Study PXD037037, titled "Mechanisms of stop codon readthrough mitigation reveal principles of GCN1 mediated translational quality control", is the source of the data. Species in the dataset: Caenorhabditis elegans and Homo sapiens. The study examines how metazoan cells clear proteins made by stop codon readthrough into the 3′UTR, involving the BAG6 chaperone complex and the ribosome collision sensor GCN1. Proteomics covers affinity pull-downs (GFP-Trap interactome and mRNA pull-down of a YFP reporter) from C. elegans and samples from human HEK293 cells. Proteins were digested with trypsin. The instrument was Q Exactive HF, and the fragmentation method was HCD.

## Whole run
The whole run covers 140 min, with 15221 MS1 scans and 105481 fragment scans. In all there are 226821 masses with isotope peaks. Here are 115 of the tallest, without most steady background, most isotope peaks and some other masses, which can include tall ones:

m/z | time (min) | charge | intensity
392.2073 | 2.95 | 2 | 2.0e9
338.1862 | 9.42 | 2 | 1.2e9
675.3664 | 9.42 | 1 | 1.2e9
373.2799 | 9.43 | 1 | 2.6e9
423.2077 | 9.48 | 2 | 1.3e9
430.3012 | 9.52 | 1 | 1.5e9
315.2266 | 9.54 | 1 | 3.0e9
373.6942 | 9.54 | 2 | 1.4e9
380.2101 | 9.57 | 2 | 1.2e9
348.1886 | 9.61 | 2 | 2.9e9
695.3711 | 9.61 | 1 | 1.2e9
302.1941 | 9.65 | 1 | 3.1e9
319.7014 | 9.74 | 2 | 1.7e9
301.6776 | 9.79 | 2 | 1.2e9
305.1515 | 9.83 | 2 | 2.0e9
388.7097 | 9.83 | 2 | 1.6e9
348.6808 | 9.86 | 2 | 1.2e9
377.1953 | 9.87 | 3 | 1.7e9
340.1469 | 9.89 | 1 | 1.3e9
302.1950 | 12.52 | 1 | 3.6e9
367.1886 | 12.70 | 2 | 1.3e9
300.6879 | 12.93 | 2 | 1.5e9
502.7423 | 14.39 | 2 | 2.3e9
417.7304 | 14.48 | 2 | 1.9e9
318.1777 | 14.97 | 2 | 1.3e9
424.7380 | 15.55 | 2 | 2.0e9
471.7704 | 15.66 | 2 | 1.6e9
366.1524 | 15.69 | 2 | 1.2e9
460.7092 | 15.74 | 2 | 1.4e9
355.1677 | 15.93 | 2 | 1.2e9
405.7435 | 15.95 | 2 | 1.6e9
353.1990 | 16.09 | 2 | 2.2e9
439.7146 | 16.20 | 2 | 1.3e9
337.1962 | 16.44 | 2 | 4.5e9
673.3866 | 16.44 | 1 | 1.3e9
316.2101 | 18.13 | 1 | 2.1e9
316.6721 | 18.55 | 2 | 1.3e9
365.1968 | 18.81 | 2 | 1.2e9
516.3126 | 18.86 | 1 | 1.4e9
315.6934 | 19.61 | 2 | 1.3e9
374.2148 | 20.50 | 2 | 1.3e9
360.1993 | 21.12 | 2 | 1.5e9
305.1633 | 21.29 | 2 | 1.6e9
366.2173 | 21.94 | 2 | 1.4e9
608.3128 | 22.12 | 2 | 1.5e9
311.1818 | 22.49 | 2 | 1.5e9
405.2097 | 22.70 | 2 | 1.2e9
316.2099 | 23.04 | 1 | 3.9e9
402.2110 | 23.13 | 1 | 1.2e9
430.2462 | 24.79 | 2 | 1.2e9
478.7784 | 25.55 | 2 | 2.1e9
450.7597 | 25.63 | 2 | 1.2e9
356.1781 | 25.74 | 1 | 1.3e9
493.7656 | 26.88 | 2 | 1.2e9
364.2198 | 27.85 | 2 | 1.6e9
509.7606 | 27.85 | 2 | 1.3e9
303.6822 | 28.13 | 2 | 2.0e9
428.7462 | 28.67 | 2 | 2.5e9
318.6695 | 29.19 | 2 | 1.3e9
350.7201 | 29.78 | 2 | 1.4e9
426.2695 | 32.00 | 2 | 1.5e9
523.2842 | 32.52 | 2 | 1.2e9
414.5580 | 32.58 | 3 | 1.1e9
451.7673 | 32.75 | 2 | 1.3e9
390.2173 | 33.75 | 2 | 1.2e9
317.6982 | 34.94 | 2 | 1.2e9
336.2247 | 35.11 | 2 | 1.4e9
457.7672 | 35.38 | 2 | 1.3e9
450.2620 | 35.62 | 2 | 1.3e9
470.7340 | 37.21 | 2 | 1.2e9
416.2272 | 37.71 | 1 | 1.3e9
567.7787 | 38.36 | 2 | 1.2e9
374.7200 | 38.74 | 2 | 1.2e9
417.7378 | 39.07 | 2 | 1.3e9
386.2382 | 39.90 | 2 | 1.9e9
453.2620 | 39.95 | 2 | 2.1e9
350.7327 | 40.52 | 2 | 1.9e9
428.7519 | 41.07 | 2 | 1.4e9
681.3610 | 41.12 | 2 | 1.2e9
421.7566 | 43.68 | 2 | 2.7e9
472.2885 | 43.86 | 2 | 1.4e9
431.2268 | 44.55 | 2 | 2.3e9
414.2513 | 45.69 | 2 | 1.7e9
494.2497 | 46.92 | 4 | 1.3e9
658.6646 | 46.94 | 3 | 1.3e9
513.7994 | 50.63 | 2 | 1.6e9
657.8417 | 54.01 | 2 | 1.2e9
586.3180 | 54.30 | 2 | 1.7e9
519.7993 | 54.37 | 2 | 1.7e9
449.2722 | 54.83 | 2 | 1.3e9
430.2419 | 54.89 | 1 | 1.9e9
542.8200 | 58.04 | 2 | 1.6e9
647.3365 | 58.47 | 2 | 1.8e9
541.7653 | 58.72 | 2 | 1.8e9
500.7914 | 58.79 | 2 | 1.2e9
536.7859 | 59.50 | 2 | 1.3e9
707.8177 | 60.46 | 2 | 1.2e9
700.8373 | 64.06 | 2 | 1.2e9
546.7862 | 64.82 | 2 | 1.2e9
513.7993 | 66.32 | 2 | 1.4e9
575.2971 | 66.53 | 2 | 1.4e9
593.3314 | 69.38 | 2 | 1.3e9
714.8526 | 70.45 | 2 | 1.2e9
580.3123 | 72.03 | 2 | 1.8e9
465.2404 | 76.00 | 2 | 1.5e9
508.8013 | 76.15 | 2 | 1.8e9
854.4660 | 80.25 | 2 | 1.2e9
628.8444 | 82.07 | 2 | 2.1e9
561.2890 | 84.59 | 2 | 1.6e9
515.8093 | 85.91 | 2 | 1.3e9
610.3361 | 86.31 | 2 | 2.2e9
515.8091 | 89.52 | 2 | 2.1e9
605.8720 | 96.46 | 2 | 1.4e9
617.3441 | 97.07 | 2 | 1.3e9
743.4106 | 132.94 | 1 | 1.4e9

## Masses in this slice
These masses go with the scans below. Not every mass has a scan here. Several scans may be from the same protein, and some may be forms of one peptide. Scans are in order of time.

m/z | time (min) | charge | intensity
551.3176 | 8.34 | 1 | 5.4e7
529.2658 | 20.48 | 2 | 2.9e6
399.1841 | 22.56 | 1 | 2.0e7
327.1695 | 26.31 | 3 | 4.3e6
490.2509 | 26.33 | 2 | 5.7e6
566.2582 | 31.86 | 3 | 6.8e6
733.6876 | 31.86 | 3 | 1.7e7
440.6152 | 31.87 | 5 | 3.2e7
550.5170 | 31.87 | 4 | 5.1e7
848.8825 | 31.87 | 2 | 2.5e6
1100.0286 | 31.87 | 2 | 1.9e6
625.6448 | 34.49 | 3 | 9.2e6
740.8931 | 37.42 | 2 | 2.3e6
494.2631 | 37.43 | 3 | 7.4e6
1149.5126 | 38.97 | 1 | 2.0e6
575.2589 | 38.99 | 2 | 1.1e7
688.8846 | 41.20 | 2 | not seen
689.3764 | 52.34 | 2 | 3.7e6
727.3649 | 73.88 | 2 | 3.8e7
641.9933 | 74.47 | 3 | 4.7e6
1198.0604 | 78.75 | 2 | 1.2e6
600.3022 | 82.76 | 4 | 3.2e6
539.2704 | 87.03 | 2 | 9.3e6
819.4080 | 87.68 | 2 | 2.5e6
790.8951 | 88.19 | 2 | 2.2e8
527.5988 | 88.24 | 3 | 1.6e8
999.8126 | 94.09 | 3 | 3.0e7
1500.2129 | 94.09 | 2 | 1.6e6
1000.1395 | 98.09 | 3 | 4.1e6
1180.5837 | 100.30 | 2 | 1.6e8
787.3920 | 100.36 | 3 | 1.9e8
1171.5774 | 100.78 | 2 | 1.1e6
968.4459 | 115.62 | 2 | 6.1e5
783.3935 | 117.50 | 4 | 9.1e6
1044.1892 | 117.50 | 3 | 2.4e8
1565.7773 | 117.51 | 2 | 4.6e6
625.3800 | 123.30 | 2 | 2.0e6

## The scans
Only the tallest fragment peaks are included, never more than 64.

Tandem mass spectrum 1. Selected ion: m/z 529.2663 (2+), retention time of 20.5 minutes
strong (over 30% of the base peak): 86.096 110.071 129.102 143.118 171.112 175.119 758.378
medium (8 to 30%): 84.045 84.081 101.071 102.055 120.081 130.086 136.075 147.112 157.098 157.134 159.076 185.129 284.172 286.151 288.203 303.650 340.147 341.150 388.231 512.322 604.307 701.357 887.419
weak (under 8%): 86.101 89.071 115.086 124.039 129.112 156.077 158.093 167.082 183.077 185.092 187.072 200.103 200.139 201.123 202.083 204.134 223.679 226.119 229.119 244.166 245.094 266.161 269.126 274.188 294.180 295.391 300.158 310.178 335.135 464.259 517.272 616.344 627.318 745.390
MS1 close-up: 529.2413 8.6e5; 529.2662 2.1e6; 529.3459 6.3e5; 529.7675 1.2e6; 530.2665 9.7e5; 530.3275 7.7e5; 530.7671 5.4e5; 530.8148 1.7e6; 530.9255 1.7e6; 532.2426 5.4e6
Fragment annotation:
mz,ion
84.045,imm. E-18
102.055,imm. E
129.112,imm. R
143.118,a2
158.093,y1-17
171.112,b2
175.119,y1
274.188,y2
300.158,b3
388.231,y3
517.272,y4
604.307,y5
701.357,y6
758.378,y7
887.419,y8
First choice: AVEGPSENVR
Est. probability: 99%

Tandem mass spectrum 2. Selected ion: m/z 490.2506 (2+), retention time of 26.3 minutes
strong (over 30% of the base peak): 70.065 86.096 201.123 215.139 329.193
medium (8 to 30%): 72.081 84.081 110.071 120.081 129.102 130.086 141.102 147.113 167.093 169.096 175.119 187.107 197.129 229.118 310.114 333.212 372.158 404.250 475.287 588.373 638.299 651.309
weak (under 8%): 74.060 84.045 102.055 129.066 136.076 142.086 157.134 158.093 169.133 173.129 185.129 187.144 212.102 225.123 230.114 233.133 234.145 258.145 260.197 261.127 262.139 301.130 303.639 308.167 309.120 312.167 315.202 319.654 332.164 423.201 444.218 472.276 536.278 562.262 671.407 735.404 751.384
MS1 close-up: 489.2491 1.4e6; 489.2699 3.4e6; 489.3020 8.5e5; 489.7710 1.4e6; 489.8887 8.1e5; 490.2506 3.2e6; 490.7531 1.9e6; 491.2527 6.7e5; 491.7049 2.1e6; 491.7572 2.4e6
Fragment annotation:
mz,ion
70.065,imm. P
86.096,imm. L/I
110.071,imm. H
158.093,y1-17
175.119,y1
201.123,a2
229.118,b2
310.114,internal H[+57.0215]D
312.167,y3-17
319.654,y5^2
329.193,y3
423.201,internal IH[+57.0215]D
444.218,y4
536.278,b4
638.299,y5
651.309,b5
751.384,y6
First choice: DIIH[+57.0215]DPGR
Est. probability: 90%

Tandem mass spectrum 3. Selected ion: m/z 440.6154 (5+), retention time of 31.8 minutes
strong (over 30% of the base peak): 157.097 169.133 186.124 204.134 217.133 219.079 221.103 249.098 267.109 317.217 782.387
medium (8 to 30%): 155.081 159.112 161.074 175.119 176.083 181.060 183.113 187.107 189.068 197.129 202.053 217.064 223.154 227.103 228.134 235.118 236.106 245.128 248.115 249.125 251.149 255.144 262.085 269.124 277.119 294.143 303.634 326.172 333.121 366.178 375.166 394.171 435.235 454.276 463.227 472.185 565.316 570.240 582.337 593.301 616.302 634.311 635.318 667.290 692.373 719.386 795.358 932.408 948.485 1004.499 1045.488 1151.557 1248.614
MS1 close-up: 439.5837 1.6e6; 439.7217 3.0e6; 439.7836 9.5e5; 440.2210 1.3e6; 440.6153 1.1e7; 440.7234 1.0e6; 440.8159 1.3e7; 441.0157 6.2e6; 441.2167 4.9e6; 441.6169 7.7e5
Fragment annotation:
mz,ion
157.097,b2
159.112,y3^2
186.124,y2-18
187.107,y2-17
204.134,y2
228.134,b3
317.217,y3
326.172,internal PVE
333.121,internal AM[+15.9949]N
366.178,internal VEH
375.166,b4
454.276,y4
463.227,internal PVEH
472.185,b5-17
582.337,y5
616.302,y12-17^2
719.386,y6
1004.499,y10
1151.557,y11
1248.614,y12
First choice: GVAM[+15.9949]NPVEHPFGGGNHQHIGK
Est. probability: 99%

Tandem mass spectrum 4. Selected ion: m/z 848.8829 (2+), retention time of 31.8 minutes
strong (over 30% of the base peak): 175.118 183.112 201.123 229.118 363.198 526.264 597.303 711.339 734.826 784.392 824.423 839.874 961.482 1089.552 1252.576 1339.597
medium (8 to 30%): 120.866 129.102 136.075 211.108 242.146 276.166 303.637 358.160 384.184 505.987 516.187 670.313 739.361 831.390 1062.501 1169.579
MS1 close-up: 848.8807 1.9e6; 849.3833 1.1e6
Fragment annotation:
mz,ion
136.075,imm. Y
175.118,y1
201.123,a2
211.108,b2-18
229.118,b2
276.166,y2
358.160,b3
363.198,y3
526.264,y4
597.303,y5
670.313,y12^2
711.339,y6
734.826,y13^2
824.423,y7
839.874,prec-18^2
961.482,y8
1089.552,y10
1252.576,y11
1339.597,y12
First choice: EVESM[+31.9898]GAHLNAYSTR
Est. probability: 90%

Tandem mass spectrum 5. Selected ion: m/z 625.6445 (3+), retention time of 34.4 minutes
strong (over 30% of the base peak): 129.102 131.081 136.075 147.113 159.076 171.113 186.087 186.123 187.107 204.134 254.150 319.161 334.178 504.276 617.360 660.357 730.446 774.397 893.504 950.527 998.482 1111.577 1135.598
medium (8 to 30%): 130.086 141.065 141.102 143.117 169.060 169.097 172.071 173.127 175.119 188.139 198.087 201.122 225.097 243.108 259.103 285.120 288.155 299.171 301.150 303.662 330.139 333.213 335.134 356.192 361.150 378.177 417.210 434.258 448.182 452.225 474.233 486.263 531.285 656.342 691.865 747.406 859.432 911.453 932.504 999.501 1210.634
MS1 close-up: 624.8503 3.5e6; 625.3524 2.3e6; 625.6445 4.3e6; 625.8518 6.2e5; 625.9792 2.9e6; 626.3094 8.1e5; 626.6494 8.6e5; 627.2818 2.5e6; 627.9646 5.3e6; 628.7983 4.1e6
Fragment annotation:
mz,ion
129.102,y1-18
130.086,y1-17
131.081,a2
136.075,imm. Y
141.065,b2-18
147.113,y1
159.076,b2
198.087,b3-18
259.103,internal SGN
330.139,b4
333.213,y2
335.134,internal GNY
434.258,y3
452.225,internal ISHN
656.342,y11^2
660.357,y5
691.865,y12^2
774.397,y6
859.432,b9-18
911.453,y7
998.482,y8
1111.577,y9
1210.634,y10
First choice: ASGNYATVISHNPETK[+58.0055]K
Est. probability: 75%

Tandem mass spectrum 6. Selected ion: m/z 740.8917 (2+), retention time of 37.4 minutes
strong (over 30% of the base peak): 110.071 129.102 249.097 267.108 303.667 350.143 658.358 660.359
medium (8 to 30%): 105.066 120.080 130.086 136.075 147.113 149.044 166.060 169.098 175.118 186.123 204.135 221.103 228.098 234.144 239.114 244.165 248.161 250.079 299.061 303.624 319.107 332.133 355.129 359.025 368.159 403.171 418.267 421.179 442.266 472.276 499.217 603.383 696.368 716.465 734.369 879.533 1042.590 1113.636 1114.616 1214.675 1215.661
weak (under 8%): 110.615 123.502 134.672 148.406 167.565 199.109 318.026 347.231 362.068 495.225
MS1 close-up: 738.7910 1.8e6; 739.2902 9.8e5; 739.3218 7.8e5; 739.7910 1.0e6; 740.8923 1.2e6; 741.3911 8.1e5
Fragment annotation:
mz,ion
110.071,imm. H
129.102,y1-18
130.086,y1-17
136.075,imm. Y
147.113,y1
234.144,y2
239.114,a2
249.097,b2-18
267.108,b2
347.231,y3
350.143,b3-18
368.159,b3
418.267,y4
421.179,b4-18
499.217,internal TAYY
603.383,y5
716.465,y6
879.533,y7
1042.590,y8
1113.636,y9
1214.675,y10
First choice: EHTAYYIK[+57.0215]ALSK
Est. probability: 90%

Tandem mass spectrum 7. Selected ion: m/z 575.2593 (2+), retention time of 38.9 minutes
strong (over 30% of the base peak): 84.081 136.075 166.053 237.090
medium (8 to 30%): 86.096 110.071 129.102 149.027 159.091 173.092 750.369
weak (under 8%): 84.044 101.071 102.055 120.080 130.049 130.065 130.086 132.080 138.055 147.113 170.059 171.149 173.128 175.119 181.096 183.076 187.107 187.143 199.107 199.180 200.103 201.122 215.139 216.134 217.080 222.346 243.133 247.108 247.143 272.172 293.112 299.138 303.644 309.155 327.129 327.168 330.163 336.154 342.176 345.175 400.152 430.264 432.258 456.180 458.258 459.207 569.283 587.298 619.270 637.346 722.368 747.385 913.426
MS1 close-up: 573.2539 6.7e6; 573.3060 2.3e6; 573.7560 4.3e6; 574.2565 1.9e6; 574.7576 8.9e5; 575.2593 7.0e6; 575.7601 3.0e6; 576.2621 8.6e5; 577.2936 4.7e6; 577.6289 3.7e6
Fragment annotation:
mz,ion
84.044,imm. E-18
84.081,imm. K-17
86.096,imm. L/I
102.055,imm. E
136.075,imm. Y
166.053,y1
173.092,y2-64
199.107,b2-17
215.139,internal EI-28
216.134,b2
217.080,internal SE
237.090,y2
243.133,internal EI
293.112,internal EY
327.168,b3-18
330.163,internal SEI
336.154,y3-64
345.175,b3
400.152,y3
430.264,a4
458.258,b4
459.207,internal SEIE
587.298,b5
722.368,a6
750.369,b6
913.426,b7
First choice: KSEIEYYAM[+15.9949]
Est. probability: 99%

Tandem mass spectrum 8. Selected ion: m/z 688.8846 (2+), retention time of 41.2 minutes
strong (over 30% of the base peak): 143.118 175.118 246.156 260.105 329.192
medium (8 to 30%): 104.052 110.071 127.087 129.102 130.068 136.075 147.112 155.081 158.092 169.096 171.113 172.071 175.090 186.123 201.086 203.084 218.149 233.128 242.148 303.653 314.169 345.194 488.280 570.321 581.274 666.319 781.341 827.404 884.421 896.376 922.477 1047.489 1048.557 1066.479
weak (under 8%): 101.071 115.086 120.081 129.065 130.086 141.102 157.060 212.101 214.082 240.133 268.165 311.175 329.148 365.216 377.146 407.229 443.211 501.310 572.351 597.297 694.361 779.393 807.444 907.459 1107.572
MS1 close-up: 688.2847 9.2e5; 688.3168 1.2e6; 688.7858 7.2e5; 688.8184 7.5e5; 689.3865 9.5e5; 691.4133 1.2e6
Fragment annotation:
mz,ion
110.071,imm. H
143.118,a2
158.092,y1-17
171.113,b2
175.118,y1
329.192,y3
570.321,b5
581.274,y5
694.361,y6
807.444,y7
922.477,y8
1107.572,y9
First choice: GIVK[+57.0215]DIIHDPGR
Est. probability: 65%
Next best: GLVK[+57.0215]DIIHDPGR (prob. 10%)

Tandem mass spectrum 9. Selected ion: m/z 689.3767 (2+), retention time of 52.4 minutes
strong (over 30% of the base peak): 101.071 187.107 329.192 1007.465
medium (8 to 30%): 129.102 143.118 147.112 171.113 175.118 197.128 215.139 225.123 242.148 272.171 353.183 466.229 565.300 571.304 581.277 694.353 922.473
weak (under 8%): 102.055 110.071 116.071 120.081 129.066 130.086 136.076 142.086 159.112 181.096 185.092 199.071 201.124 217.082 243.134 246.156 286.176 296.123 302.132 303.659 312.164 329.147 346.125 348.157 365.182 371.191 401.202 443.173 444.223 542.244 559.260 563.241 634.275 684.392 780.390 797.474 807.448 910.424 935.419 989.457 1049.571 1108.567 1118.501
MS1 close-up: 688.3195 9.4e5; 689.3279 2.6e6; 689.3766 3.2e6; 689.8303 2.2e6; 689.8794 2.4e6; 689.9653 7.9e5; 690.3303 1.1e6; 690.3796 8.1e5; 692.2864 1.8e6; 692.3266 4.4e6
Against scan 2, the neutral mass is about 398.25 Da heavier. Shared peaks include scan 2's y1, y3 and y4. Shifted by that mass: that scan's b5 to 1049.571 (b9 here).
Fragment annotation:
mz,ion
110.071,imm. H
143.118,a2
171.113,b2
175.118,y1
312.164,y3-17
329.192,y3
401.202,internal VK[+58.0055]D
444.223,y4
565.300,b10-17^2
571.304,b5
581.277,y5
684.392,b6
694.353,y6
797.474,b7
807.448,y7
922.473,y8
1049.571,b9
1108.567,y9
First choice: GIVK[+58.0055]DIIHDPGR
Est. probability: 65%
Next best: GLVK[+58.0055]DIIHDPGR (prob. 10%)

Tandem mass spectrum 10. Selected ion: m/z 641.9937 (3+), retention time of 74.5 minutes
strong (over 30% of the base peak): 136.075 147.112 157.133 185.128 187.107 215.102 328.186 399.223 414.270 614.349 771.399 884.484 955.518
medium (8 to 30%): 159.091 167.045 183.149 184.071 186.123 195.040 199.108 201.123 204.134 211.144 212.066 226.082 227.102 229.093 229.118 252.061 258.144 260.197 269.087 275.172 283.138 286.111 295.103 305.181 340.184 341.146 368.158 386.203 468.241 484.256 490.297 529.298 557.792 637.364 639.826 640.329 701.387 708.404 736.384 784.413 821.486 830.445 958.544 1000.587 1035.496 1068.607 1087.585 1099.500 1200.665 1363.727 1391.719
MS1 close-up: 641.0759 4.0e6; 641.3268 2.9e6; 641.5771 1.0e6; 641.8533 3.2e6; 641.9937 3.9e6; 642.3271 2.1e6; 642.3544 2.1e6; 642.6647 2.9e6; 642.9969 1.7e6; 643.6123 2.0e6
Fragment annotation:
mz,ion
136.075,imm. Y
186.123,y1-18
187.107,y1-17
204.134,y1
212.066,b2-17
229.093,b2
269.087,b3-17
286.111,b3
305.181,y2
368.158,internal GYF
490.297,y4
637.364,y5
708.404,y6
784.413,y13^2
821.486,y7
958.544,y8
1087.585,y9
1200.665,y10
First choice: NNGAGYFLEHLAFKGTK[+57.0215]
Est. probability: 65%
Next best: NNGAGYFLEHLAFK[+57.0215]GTK (prob. 10%)

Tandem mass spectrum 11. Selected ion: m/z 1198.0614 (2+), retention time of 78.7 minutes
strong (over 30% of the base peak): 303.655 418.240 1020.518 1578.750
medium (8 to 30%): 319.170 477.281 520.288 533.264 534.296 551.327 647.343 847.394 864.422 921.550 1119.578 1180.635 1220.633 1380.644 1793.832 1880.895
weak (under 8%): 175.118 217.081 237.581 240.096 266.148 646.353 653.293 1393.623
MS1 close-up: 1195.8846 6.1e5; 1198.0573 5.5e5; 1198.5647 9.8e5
Fragment annotation:
mz,ion
175.118,y1
217.081,internal SE
319.170,y3
418.240,y4
533.264,y5
646.353,y6
847.394,y7-17
864.422,y7
1020.518,y9
1119.578,y10
1220.633,y11
1380.644,y12
1578.750,y14
1793.832,y16
1880.895,y17
First choice: VASEQSSQPTC[+57.0215]TVGVW[+31.9898]IDVGSR
Est. probability: 90%

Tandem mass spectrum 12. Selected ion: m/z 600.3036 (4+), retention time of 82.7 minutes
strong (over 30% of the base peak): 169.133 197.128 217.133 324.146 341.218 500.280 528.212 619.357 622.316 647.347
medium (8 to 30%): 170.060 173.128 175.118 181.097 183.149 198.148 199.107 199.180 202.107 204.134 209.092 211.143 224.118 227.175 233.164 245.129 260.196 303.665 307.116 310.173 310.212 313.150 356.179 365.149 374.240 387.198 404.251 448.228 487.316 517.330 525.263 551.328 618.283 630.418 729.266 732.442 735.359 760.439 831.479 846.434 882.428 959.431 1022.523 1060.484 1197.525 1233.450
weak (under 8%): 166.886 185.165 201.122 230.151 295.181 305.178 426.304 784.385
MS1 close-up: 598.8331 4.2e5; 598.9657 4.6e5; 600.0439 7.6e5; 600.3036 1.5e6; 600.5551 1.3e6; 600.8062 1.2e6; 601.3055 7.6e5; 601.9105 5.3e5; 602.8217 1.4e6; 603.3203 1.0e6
Fragment annotation: none made
First choice: no reliable match

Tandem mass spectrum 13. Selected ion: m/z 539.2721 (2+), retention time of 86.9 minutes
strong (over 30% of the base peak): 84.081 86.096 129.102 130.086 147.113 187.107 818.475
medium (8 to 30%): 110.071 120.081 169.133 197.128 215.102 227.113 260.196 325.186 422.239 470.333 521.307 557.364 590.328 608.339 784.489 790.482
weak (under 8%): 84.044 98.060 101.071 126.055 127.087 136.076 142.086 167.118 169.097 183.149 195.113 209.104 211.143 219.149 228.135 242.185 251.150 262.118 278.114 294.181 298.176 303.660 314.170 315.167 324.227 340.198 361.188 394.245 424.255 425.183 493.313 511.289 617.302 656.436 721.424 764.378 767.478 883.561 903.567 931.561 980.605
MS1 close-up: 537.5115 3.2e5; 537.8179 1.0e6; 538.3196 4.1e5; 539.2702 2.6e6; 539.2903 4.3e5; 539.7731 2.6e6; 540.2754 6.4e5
Fragment annotation:
mz,ion
86.096,imm. L/I
110.071,imm. H
120.081,imm. F
136.076,imm. Y
187.107,a2
209.104,y2-18
215.102,b2
227.113,y2
314.170,b3
340.198,y3
361.188,internal VFN
425.183,internal FNY
617.302,y5
764.378,y6
First choice: DVVFNYLHA
Est. probability: 60%

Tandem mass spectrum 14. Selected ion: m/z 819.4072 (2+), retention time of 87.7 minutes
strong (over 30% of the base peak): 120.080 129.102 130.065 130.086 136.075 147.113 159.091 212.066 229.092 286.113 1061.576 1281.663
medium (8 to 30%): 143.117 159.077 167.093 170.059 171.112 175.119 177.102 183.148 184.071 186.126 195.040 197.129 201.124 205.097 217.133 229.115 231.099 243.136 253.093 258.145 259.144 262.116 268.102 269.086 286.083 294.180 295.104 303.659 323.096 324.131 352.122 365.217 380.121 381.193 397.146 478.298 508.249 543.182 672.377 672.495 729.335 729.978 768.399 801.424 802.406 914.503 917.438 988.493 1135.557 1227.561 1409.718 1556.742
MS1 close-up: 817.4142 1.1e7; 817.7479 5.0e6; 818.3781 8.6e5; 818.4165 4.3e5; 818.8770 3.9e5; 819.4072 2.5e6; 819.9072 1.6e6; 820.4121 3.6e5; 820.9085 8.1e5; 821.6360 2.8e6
Fragment annotation:
mz,ion
120.080,imm. F
129.102,y1-18
130.086,y1-17
136.075,imm. Y
147.113,y1
212.066,b2-17
229.092,b2
268.102,b3-18
269.086,b3-17
286.113,b3
294.180,y2
324.131,internal EH[+57.0215]
365.217,y3
397.146,b5-17
478.298,y4
508.249,internal EH[+57.0215]LA
672.377,y5
801.424,y6
914.503,y7
1061.576,y8
1281.663,y10
1409.718,y12
First choice: NNGAGYFLEH[+57.0215]LAFK
Est. probability: 75%

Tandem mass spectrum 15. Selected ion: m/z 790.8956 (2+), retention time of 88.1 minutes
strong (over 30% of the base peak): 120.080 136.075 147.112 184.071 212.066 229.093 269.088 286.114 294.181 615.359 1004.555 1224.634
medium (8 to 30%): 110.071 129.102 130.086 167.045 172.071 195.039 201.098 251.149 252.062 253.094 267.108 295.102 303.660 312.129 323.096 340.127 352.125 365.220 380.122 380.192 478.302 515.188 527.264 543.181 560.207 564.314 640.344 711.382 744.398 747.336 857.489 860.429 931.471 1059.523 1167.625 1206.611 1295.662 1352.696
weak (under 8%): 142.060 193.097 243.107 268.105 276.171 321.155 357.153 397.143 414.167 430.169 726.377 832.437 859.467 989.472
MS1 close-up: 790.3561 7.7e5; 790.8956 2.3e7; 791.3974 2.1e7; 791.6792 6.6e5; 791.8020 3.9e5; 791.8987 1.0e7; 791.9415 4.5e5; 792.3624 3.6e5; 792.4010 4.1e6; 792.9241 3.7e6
Fragment annotation:
mz,ion
110.071,imm. H
120.080,imm. F
129.102,y1-18
130.086,y1-17
136.075,imm. Y
147.112,y1
172.071,internal NG
201.098,a2
212.066,b2-17
229.093,b2
243.107,internal NGA
251.149,internal HL
267.108,internal EH
268.105,b3-18
269.088,b3-17
276.171,y2-18
286.114,b3
294.181,y2
340.127,b4-17
357.153,b4
365.220,y3
380.192,internal LEH
397.143,b5-17
414.167,b5
478.302,y4
527.264,internal FLEH
560.207,b6-17
615.359,y5
744.398,y6
857.489,y7
1004.555,y8
1167.625,y9
1206.611,y10-18
1224.634,y10
1295.662,y11
1352.696,y12
First choice: NNGAGYFLEHLAFK
Est. probability: 99%

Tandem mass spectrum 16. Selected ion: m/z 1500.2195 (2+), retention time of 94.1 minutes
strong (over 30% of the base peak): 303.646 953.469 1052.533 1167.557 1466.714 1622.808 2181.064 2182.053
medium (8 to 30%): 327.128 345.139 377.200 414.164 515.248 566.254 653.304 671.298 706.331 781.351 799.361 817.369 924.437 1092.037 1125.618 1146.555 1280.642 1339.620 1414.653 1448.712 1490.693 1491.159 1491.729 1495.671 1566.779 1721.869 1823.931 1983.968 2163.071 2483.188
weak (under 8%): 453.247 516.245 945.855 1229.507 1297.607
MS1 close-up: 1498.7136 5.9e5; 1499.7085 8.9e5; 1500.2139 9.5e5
Fragment annotation:
mz,ion
327.128,internal SEQ-18
345.139,internal SEQ
377.200,y3
515.248,b5
653.304,y5
671.298,b7-18
799.361,b8-18
817.369,b8
953.469,y8
1052.533,y9
1146.555,y20-17^2
1167.557,y10
1280.642,y11
1297.607,y23-17^2
1414.653,b14-18
1448.712,y12-18
1466.714,y12
1490.693,prec-17^2
1622.808,y14
1721.869,y15
2163.071,y19-18
2181.064,y19
2182.053,y19 13C
2483.188,y22
First choice: VASEQSSQPTC[+57.0215]TVGVWIDVGSRFETEK picked at isotope +2
Est. probability: 90%

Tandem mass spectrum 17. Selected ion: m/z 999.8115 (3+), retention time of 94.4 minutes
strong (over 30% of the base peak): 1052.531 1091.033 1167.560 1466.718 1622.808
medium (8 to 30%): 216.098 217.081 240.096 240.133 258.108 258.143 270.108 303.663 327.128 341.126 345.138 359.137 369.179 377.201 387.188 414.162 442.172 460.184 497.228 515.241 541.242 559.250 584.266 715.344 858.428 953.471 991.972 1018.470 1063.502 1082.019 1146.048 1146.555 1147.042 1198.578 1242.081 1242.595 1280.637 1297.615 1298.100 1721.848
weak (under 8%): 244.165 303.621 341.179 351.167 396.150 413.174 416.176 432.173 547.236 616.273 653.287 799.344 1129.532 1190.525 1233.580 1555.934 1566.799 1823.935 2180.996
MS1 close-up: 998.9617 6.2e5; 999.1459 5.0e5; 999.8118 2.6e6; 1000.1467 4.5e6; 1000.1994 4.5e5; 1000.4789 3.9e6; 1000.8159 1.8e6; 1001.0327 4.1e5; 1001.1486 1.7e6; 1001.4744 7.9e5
Relative to scan 11, the neutral mass is about 602.30 Da heavier. Moved by the same mass: scan 11's y7 to 1466.718 (y12 here), y9 to 1622.808 (y14 here), y10 to 1721.848 (y15 here).
Fragment annotation:
mz,ion
216.098,internal QS
217.081,internal SE
240.096,internal EQ-18
240.133,b3-18
258.108,internal EQ
258.143,b3
327.128,internal SEQ-18
341.126,internal PTC[+57.0215]-18
345.138,internal SEQ
359.137,internal PTC[+57.0215]
369.179,b4-18
377.201,y3
387.188,b4
416.176,internal ASEQ
432.173,internal SEQS
460.184,internal PTC[+57.0215]T
497.228,b5-18
515.241,b5
559.250,internal PTC[+57.0215]TV
584.266,b6-18
616.273,internal PTC[+57.0215]TVG
799.344,b8-18
953.471,y8
991.972,y17^2
1052.531,y9
1082.019,y19-18^2
1091.033,y19^2
1146.048,y20-18^2
1146.555,y20-17^2
1167.560,y10
1198.578,y21^2
1233.580,y22-17^2
1242.081,y22^2
1280.637,y11
1297.615,y23-17^2
1466.718,y12
1622.808,y14
1721.848,y15
First choice: VASEQSSQPTC[+57.0215]TVGVWIDVGSRFETEK
Est. probability: 99%

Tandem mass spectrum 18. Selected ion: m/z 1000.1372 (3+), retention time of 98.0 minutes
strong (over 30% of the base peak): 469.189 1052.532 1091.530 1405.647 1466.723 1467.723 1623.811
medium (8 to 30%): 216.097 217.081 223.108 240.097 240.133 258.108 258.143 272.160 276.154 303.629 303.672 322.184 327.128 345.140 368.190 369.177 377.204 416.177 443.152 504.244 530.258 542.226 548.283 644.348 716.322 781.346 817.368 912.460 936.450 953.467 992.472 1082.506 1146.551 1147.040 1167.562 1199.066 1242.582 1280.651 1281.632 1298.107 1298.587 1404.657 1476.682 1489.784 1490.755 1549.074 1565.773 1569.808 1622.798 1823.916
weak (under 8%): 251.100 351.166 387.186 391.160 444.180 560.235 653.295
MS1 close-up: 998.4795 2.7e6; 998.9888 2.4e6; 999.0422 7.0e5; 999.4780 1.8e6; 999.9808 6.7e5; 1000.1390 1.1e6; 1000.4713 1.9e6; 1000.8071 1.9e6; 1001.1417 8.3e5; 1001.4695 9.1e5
Fragment annotation: none made
First choice: no reliable match

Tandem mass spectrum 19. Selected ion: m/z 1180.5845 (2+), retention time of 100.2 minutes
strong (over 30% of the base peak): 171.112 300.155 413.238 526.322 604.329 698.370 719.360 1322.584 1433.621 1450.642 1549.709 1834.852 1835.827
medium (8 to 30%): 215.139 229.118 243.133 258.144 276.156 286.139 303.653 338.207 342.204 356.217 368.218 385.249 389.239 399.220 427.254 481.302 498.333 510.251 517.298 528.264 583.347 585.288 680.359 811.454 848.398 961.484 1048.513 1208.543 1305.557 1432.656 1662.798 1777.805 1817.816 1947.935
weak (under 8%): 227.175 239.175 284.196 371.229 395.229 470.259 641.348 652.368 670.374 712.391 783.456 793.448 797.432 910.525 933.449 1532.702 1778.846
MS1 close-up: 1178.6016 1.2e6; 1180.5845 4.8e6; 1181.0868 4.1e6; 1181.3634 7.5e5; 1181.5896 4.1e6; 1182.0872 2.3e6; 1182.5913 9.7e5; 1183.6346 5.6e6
Fragment annotation:
mz,ion
171.112,b2
215.139,internal EL-28
227.175,internal LL
229.118,internal VE
243.133,internal EL
258.144,y2-18
276.156,y2
284.196,internal LLG
286.139,internal LGD
300.155,b3
338.207,internal ELL-18
342.204,internal VEL
356.217,internal ELL
371.229,y3-18
389.239,y3
395.229,b4-18
399.220,internal LLGD
413.238,b4
517.298,y4
526.322,b5
583.347,b6
604.329,y5
670.374,a7
680.359,b7-18
698.370,b7
719.360,y6
783.456,a8
793.448,b8-18
811.454,b8
848.398,y7
910.525,b9
961.484,y8
1048.513,y9
1208.543,y10
1305.557,y11-17
1322.584,y11
1433.621,y12-17
1450.642,y12
1532.702,y13-17
1549.709,y13
1662.798,y14
1777.805,y15
1817.816,y16-17
1834.852,y16
1947.935,y17
First choice: AVELLGDIVQNC[+57.0215]SLEDSQIEK
Est. probability: 99%

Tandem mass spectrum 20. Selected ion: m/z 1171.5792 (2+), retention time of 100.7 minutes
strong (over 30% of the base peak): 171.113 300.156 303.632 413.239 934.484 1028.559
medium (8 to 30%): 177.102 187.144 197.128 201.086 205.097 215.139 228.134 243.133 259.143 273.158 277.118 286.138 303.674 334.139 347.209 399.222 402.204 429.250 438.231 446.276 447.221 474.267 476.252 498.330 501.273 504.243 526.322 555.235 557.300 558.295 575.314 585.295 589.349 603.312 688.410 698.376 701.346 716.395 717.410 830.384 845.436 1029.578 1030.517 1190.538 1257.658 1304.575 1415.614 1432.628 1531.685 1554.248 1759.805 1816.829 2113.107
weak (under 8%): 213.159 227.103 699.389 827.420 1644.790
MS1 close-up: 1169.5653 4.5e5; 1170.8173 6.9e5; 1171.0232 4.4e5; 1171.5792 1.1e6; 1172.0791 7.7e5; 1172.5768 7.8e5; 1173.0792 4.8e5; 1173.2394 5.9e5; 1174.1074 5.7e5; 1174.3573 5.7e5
Compared with scan 19, this peptide measures about 18.01 Da lighter. The peaks in common include that scan's b2, b3, b4, b5 and b7. Shifted by that mass: that scan's y6 to 701.346, y7 to 830.384, y9 to 1030.517, y10 to 1190.538, y11 to 1304.575.
Fragment annotation:
mz,ion
171.113,b2
286.138,internal LGD
300.156,b3
399.222,internal LLGD
413.239,b4
498.330,a5
526.322,b5
698.376,b7
701.346,y6
830.384,y7
1030.517,y9
1190.538,y10
1304.575,y11
1415.614,y12-17
1432.628,y12
1531.685,y13
1644.790,y14
1759.805,y15
1816.829,y16
First choice: AVELLGDIVQNC[+57.0215]SLED[-18.0106]SQIEK
Est. probability: 65%
Next best: AVELLGDIVQNC[+57.0215]SLEDSQIE[-18.0106]K (prob. 10%); AVELLGDIVQNC[+57.0215]SLEDS[-18.0106]QIEK (prob. 10%)

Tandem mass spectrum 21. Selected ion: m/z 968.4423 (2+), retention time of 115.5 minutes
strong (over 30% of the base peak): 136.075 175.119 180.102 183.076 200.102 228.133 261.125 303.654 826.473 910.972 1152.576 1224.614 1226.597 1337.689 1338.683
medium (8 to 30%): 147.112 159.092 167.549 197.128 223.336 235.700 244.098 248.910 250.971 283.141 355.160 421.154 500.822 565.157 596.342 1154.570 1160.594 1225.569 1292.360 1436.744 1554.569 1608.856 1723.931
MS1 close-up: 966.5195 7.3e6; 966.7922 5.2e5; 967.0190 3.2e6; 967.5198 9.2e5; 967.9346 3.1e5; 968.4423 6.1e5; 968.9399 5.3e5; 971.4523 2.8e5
Fragment annotation: none made
First choice: no confident match

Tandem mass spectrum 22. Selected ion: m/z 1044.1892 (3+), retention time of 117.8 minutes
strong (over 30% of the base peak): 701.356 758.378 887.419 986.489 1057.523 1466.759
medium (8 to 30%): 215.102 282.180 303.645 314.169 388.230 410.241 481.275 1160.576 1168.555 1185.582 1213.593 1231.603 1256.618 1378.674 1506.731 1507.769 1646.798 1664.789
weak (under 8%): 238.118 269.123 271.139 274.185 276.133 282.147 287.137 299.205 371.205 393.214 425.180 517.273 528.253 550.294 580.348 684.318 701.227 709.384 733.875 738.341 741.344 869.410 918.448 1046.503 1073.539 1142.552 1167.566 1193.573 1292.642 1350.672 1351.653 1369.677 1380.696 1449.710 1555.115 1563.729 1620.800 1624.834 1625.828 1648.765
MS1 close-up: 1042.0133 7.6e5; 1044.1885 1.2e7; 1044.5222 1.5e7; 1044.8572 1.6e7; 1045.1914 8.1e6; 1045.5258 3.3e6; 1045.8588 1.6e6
Against scan 1, the neutral mass is about 2073.03 Da heavier. Recurring here: scan 1's y2, y3, y4, y6, y7 and y8.
Fragment annotation:
mz,ion
215.102,b2
269.123,internal QGT-18
271.139,internal AQA
274.185,y2
276.133,internal FQ
282.180,internal PLA
287.137,internal QGT
314.169,b3
371.205,y3-17
388.230,y3
410.241,internal PLAQ
425.180,internal FNY
481.275,internal PLAQA
517.273,y4
528.253,internal NYLH
580.348,internal PLAQAV
684.318,y6-17
701.356,y6
733.875,y14^2
738.341,b6
741.344,y7-17
758.378,y7
869.410,y8-18
887.419,y8
986.489,y9
1057.523,y10
1142.552,b10-18
1160.576,b10
1167.566,y11-18
1168.555,y11-17
1185.582,y11
1213.593,b11-18
1231.603,b11
1256.618,y12
1350.672,a12
1378.674,b12
1449.710,y14-17
1466.759,y14
1506.731,b13
1563.729,b14
1624.834,y16
1625.828,y16 13C
1646.798,b15-18
1664.789,b15
First choice: DVVFNYLHATAFQGTPLAQAVEGPSENVR
Est. probability: 99%

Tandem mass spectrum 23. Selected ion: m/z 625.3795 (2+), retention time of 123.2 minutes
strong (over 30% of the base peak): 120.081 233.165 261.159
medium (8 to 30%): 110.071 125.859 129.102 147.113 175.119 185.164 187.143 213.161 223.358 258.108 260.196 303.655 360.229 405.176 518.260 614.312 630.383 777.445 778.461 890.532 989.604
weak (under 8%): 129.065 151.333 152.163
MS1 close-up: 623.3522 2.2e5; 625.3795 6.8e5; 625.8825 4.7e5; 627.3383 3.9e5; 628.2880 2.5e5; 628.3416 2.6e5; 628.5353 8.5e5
Fragment annotation:
mz,ion
120.081,imm. F
129.065,internal GA
129.102,y1-18
147.113,y1
185.164,internal VL-28
213.161,internal VL
233.165,a2
258.108,internal GAE
260.196,y2
261.159,b2
360.229,b3
405.176,internal FGAE
630.383,y6
777.445,y7
890.532,y8
989.604,y9
First choice: LFVLFGAEILK
Est. probability: 99%

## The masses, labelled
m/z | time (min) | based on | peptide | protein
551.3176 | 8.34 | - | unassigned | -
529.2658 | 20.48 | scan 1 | AVEGPSENVR | UQCRC1
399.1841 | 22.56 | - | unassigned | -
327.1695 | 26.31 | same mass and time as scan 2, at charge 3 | DIIH[+57.0215]DPGR | RPL8 (or a close relative)
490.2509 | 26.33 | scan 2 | DIIH[+57.0215]DPGR | RPL8 (or a close relative)
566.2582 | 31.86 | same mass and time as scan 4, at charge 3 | EVESM[+31.9898]GAHLNAYSTR | UQCRC1
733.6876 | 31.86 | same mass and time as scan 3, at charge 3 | GVAM[+15.9949]NPVEHPFGGGNHQHIGK | RPL8
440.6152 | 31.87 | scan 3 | GVAM[+15.9949]NPVEHPFGGGNHQHIGK | RPL8
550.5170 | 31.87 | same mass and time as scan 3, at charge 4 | GVAM[+15.9949]NPVEHPFGGGNHQHIGK | RPL8
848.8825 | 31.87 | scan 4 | EVESM[+31.9898]GAHLNAYSTR | UQCRC1
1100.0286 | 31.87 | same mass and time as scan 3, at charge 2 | GVAM[+15.9949]NPVEHPFGGGNHQHIGK | RPL8
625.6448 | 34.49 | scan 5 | ASGNYATVISHNPETK[+58.0055]K (uncertain) | RPL8, if the peptide is right
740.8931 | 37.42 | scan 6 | EHTAYYIK[+57.0215]ALSK | UQCRC1
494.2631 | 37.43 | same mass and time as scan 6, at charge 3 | EHTAYYIK[+57.0215]ALSK | UQCRC1
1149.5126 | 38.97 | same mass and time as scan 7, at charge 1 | KSEIEYYAM[+15.9949] | RPL30
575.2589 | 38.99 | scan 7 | KSEIEYYAM[+15.9949] | RPL30
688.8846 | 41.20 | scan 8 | GIVK[+57.0215]DIIHDPGR (uncertain) | RPL8 (or a close relative), if the peptide is right
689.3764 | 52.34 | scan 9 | GIVK[+58.0055]DIIHDPGR (uncertain) | RPL8 (or a close relative), if the peptide is right
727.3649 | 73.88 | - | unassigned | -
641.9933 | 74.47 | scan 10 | NNGAGYFLEHLAFKGTK[+57.0215] (uncertain) | UQCRC1, if the peptide is right
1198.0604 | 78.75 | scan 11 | VASEQSSQPTC[+57.0215]TVGVW[+31.9898]IDVGSR | UQCRC1
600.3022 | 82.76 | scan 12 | unassigned | -
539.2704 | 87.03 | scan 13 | DVVFNYLHA (uncertain) | UQCRC1, if the peptide is right
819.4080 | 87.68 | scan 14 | NNGAGYFLEH[+57.0215]LAFK (uncertain) | UQCRC1, if the peptide is right
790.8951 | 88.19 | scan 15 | NNGAGYFLEHLAFK | UQCRC1
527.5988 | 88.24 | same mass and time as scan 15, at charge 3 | NNGAGYFLEHLAFK | UQCRC1
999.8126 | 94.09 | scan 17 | VASEQSSQPTC[+57.0215]TVGVWIDVGSRFETEK | UQCRC1
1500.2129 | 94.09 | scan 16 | VASEQSSQPTC[+57.0215]TVGVWIDVGSRFETEK picked at isotope +2 | UQCRC1
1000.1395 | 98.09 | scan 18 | unassigned | -
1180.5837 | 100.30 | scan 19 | AVELLGDIVQNC[+57.0215]SLEDSQIEK | UQCRC1
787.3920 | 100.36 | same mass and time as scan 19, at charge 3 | AVELLGDIVQNC[+57.0215]SLEDSQIEK | UQCRC1
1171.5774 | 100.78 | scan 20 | AVELLGDIVQNC[+57.0215]SLED[-18.0106]SQIEK (site uncertain) | UQCRC1
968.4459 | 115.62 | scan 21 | unassigned | -
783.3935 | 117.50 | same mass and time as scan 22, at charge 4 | DVVFNYLHATAFQGTPLAQAVEGPSENVR | UQCRC1
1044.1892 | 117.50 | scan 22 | DVVFNYLHATAFQGTPLAQAVEGPSENVR | UQCRC1
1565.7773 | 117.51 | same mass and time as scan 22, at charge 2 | DVVFNYLHATAFQGTPLAQAVEGPSENVR | UQCRC1
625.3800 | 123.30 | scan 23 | LFVLFGAEILK | TALDO1

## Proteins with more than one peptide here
- Scans 1, 4, 6, 11, 15, 16, 17, 19, 20 and 22: 8 peptides of Cytochrome b-c1 complex subunit 1, mitochondrial (UQCRC1, P31930, Homo sapiens). These scans cover residues 59-99, 112-138, 143-163 and 181-209 of its 480 residues. Scans 10, 13 and 14 may belong here too.
- Scans 2 and 3: 2 peptides of Large ribosomal subunit protein uL2 (RPL8, P62917, Homo sapiens). These scans cover residues 47-54 and 201-221 of its 257 residues. 1 of the peptides could also come from a close relative. Scans 5, 8 and 9 may belong here too.